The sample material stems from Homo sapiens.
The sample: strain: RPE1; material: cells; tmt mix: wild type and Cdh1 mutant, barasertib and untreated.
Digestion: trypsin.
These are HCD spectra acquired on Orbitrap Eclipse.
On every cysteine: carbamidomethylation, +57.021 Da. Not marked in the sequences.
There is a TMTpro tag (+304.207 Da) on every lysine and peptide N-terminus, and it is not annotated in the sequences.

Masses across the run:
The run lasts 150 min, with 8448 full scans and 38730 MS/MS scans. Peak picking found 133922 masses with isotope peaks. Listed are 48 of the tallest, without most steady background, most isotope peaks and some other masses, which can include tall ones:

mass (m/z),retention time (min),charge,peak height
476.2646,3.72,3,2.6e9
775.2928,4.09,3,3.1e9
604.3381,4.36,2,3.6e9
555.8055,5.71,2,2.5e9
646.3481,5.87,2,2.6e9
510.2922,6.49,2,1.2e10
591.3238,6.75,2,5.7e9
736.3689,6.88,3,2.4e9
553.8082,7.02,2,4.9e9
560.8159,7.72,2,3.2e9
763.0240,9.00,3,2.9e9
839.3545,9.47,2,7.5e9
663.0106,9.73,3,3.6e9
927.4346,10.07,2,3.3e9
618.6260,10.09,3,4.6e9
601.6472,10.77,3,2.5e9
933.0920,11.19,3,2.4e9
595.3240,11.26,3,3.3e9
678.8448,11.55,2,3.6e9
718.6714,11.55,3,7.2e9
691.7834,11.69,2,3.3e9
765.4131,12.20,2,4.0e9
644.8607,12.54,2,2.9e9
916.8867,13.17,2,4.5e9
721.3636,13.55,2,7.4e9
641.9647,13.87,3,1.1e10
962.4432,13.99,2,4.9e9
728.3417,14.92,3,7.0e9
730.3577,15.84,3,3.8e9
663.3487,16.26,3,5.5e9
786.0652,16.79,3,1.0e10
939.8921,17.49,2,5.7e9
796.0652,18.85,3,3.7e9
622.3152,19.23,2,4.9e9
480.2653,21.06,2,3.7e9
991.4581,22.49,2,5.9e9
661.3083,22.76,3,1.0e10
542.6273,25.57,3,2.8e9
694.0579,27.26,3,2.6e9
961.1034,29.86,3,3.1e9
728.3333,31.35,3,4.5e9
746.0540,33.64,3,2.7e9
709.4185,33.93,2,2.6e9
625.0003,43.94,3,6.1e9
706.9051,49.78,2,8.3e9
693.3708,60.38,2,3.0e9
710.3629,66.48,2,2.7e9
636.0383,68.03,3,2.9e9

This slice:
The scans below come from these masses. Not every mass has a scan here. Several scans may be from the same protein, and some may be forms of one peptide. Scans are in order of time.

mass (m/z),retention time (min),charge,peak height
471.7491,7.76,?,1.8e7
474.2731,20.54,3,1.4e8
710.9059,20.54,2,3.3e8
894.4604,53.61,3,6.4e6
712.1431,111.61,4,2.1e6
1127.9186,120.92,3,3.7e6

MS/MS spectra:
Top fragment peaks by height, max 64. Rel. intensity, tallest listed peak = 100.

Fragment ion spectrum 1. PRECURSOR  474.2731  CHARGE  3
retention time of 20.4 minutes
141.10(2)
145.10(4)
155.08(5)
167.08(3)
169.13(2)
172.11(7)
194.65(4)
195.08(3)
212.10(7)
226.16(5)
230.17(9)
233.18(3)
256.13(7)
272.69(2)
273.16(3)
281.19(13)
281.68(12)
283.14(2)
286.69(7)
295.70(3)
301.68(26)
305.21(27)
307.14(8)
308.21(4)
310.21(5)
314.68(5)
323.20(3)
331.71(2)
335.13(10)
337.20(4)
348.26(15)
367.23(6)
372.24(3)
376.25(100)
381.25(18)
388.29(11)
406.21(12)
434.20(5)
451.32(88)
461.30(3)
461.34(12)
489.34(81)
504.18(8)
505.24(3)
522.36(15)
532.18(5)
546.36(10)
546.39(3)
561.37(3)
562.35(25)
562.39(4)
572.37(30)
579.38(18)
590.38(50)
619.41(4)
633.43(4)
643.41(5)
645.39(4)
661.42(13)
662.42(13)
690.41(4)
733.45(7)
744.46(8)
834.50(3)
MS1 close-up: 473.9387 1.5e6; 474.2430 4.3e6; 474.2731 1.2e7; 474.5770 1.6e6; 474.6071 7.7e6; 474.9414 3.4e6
Fragment annotation: {"451.32": "y1", "489.34": "b2", "590.38": "b3", "572.37": "b3-H2O", "305.21": "whole tag", "562.35": "y3-NH3", "579.38": "y3", "522.36": "y2", "662.42": "y4-H3PO4", "661.42": "b4", "281.68": "y3-NH3²⁺", "461.34": "a2", "744.46": "b5-H3PO4", "733.45": "y5-H3PO4", "367.23": "y5-H3PO4²⁺", "643.41": "b4-H2O", "226.16": "y1²⁺", "562.39": "a3", "633.43": "a4", "834.50": "y6-H3PO4", "561.37": "y3-H2O", "331.71": "y4-H3PO4²⁺"}
Best match: LATAT(ph)GAK, probable, 95%
Protein: WD repeat-containing protein 11 (WDR11, Q9BZH6)

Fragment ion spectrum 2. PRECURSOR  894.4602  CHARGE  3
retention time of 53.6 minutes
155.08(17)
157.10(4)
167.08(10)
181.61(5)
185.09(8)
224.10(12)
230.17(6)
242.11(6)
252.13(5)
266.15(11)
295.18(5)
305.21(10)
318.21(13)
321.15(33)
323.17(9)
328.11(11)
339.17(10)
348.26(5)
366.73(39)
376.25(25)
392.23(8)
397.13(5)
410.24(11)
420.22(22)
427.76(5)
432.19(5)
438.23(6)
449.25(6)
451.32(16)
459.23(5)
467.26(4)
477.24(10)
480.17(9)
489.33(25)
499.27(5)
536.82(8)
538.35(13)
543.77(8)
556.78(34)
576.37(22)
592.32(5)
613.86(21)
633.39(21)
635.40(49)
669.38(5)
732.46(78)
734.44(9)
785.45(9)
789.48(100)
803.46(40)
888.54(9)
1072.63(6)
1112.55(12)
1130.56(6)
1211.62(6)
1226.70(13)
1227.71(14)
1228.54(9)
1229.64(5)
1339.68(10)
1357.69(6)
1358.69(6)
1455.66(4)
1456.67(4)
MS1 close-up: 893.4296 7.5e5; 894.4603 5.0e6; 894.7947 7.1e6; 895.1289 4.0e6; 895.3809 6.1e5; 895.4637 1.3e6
Fragment annotation: {"789.48": "y5", "732.46": "y4", "635.40": "y3", "803.46": "b6-H3PO4", "366.73": "y4²⁺", "489.33": "b2", "376.25": "b1", "576.37": "b3", "613.86": "y10²⁺", "633.39": "b4", "155.08": "internal PG", "451.32": "y1", "1227.71": "y10+i", "1226.70": "y10", "318.21": "y3²⁺", "538.35": "y2", "224.10": "internal GPS-H2O", "328.11": "internal PDD", "339.17": "internal PGPS", "305.21": "whole tag", "167.08": "internal PS-H2O", "734.44": "b5", "888.54": "y6", "1228.54": "b9", "185.09": "internal PS", "536.82": "y8²⁺", "1130.56": "b9-H3PO4", "438.23": "internal PGPSV", "1358.69": "b11-H3PO4+i", "242.11": "internal GPS", "1357.69": "b11-H3PO4", "1072.63": "y8", "1229.64": "b10-H3PO4", "252.13": "internal PGP", "348.26": "a1", "1456.67": "b11+i", "1455.66": "b11", "157.10": "internal VG"}
Best match: ALSGTS(ph)PDDVQPGPSVGPPSK, confident, 98%
Protein: Nitric oxide synthase-interacting protein (NOSIP, Q9Y314)

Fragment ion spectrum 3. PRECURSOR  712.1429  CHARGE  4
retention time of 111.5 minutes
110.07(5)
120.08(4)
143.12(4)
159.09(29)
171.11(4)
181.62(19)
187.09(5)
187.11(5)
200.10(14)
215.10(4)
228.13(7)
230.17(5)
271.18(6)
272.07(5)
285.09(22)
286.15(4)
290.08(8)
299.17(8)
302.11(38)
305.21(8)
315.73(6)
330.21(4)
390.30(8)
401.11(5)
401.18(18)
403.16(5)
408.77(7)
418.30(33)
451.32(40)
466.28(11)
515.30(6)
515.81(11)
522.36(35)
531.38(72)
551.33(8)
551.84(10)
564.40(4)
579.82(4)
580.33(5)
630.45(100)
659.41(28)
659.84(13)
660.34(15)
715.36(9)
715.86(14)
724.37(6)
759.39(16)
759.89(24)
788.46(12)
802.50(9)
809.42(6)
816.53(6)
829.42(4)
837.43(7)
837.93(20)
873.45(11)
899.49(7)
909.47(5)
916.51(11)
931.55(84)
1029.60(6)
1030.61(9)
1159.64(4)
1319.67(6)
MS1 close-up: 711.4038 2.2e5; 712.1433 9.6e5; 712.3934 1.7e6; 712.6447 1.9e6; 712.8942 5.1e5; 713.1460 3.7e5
Fragment annotation: {"630.45": "b3", "931.55": "b5", "531.38": "b2", "451.32": "y1", "302.11": "internal WD", "522.36": "y2", "418.30": "b1", "159.09": "W immonium", "659.41": "y3", "759.89": "y10²⁺+i", "401.18": "internal VWD", "759.39": "y10²⁺", "660.34": "y8²⁺+i", "200.10": "internal AQ", "715.86": "y9-NH3²⁺+i", "659.84": "y8²⁺", "788.46": "y4", "916.51": "y5", "715.36": "y9-NH3²⁺", "1030.61": "b6", "390.30": "a1", "290.08": "internal CE", "299.17": "internal VAQ", "305.21": "whole tag", "899.49": "y5-NH3", "228.13": "internal AGV", "837.43": "y12²⁺", "816.53": "b4", "515.30": "y6²⁺", "1029.60": "y6", "187.11": "internal DV-CO", "403.16": "internal CEI", "580.33": "y7²⁺+i", "272.07": "internal CE-H2O", "110.07": "H immonium", "215.10": "internal DV", "171.11": "internal VA", "330.21": "y3²⁺", "579.82": "y7²⁺", "143.12": "internal VA-CO", "286.15": "internal VW"}
Best match: IIVWDVAAGVAQCEIQEHAK, confident, 99%
Protein: WD repeat-containing protein 11 (WDR11, Q9BZH6)

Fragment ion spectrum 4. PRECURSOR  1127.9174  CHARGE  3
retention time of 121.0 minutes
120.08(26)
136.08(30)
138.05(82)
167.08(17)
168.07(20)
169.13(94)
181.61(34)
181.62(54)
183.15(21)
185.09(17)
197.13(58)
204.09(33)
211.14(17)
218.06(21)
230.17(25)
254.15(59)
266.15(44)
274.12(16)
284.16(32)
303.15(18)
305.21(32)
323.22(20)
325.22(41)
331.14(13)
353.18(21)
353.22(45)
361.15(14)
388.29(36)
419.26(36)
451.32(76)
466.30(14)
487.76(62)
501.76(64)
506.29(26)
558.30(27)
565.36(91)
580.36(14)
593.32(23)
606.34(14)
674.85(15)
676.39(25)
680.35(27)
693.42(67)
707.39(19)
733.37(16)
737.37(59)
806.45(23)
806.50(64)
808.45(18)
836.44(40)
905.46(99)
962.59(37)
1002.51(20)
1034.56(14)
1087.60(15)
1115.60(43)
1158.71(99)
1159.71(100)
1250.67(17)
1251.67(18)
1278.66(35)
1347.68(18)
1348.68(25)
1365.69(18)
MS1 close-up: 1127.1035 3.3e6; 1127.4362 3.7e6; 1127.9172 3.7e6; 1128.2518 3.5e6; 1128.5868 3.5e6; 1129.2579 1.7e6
Fragment annotation: {"1159.71": "y8+i", "905.46": "b7-H3PO4", "1158.71": "y8", "169.13": "internal PV-CO", "565.36": "y2", "451.32": "y1", "693.42": "y3", "806.50": "y4", "737.37": "b5", "254.15": "internal PVG", "197.13": "internal PV", "353.22": "internal PVGV", "266.15": "internal SPV-H2O", "1115.60": "b9-H3PO4", "836.44": "b6", "962.59": "y6", "419.26": "b1", "1278.66": "b10-H3PO4", "284.16": "internal SPV", "305.21": "whole tag", "136.08": "Y immonium", "680.35": "b4", "506.29": "b2", "120.08": "F immonium", "676.39": "y3-NH3", "593.32": "b3", "218.06": "internal CG", "183.15": "internal PL-CO", "1002.51": "b8-H3PO4", "808.45": "a6", "1365.69": "b11-H3PO4", "167.08": "internal SP-H2O", "211.14": "internal PL", "185.09": "internal SP", "466.30": "internal PVGVL", "331.14": "internal CGI"}
Best match: NSSSGVS(ph)PLYSPVSFCGIPVGVLQNK, confident, 99%
Protein: WD repeat-containing protein 11 (WDR11, Q9BZH6)

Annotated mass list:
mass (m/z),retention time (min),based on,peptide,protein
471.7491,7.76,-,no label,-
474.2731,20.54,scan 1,LATAT(ph)GAK,WDR11
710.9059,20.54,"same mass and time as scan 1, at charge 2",LATAT(ph)GAK,WDR11
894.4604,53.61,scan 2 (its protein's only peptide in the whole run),ALSGTS(ph)PDDVQPGPSVGPPSK,NOSIP (rests on one peptide)
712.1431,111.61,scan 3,IIVWDVAAGVAQCEIQEHAK,WDR11
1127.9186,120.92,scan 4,NSSSGVS(ph)PLYSPVSFCGIPVGVLQNK,WDR11

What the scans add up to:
- Scans 1, 3 and 4: 3 peptides of WD repeat-containing protein 11 (WDR11, Q9BZH6). These scans cover residues 95-114, 215-222 and 396-421 of its 1224 residues.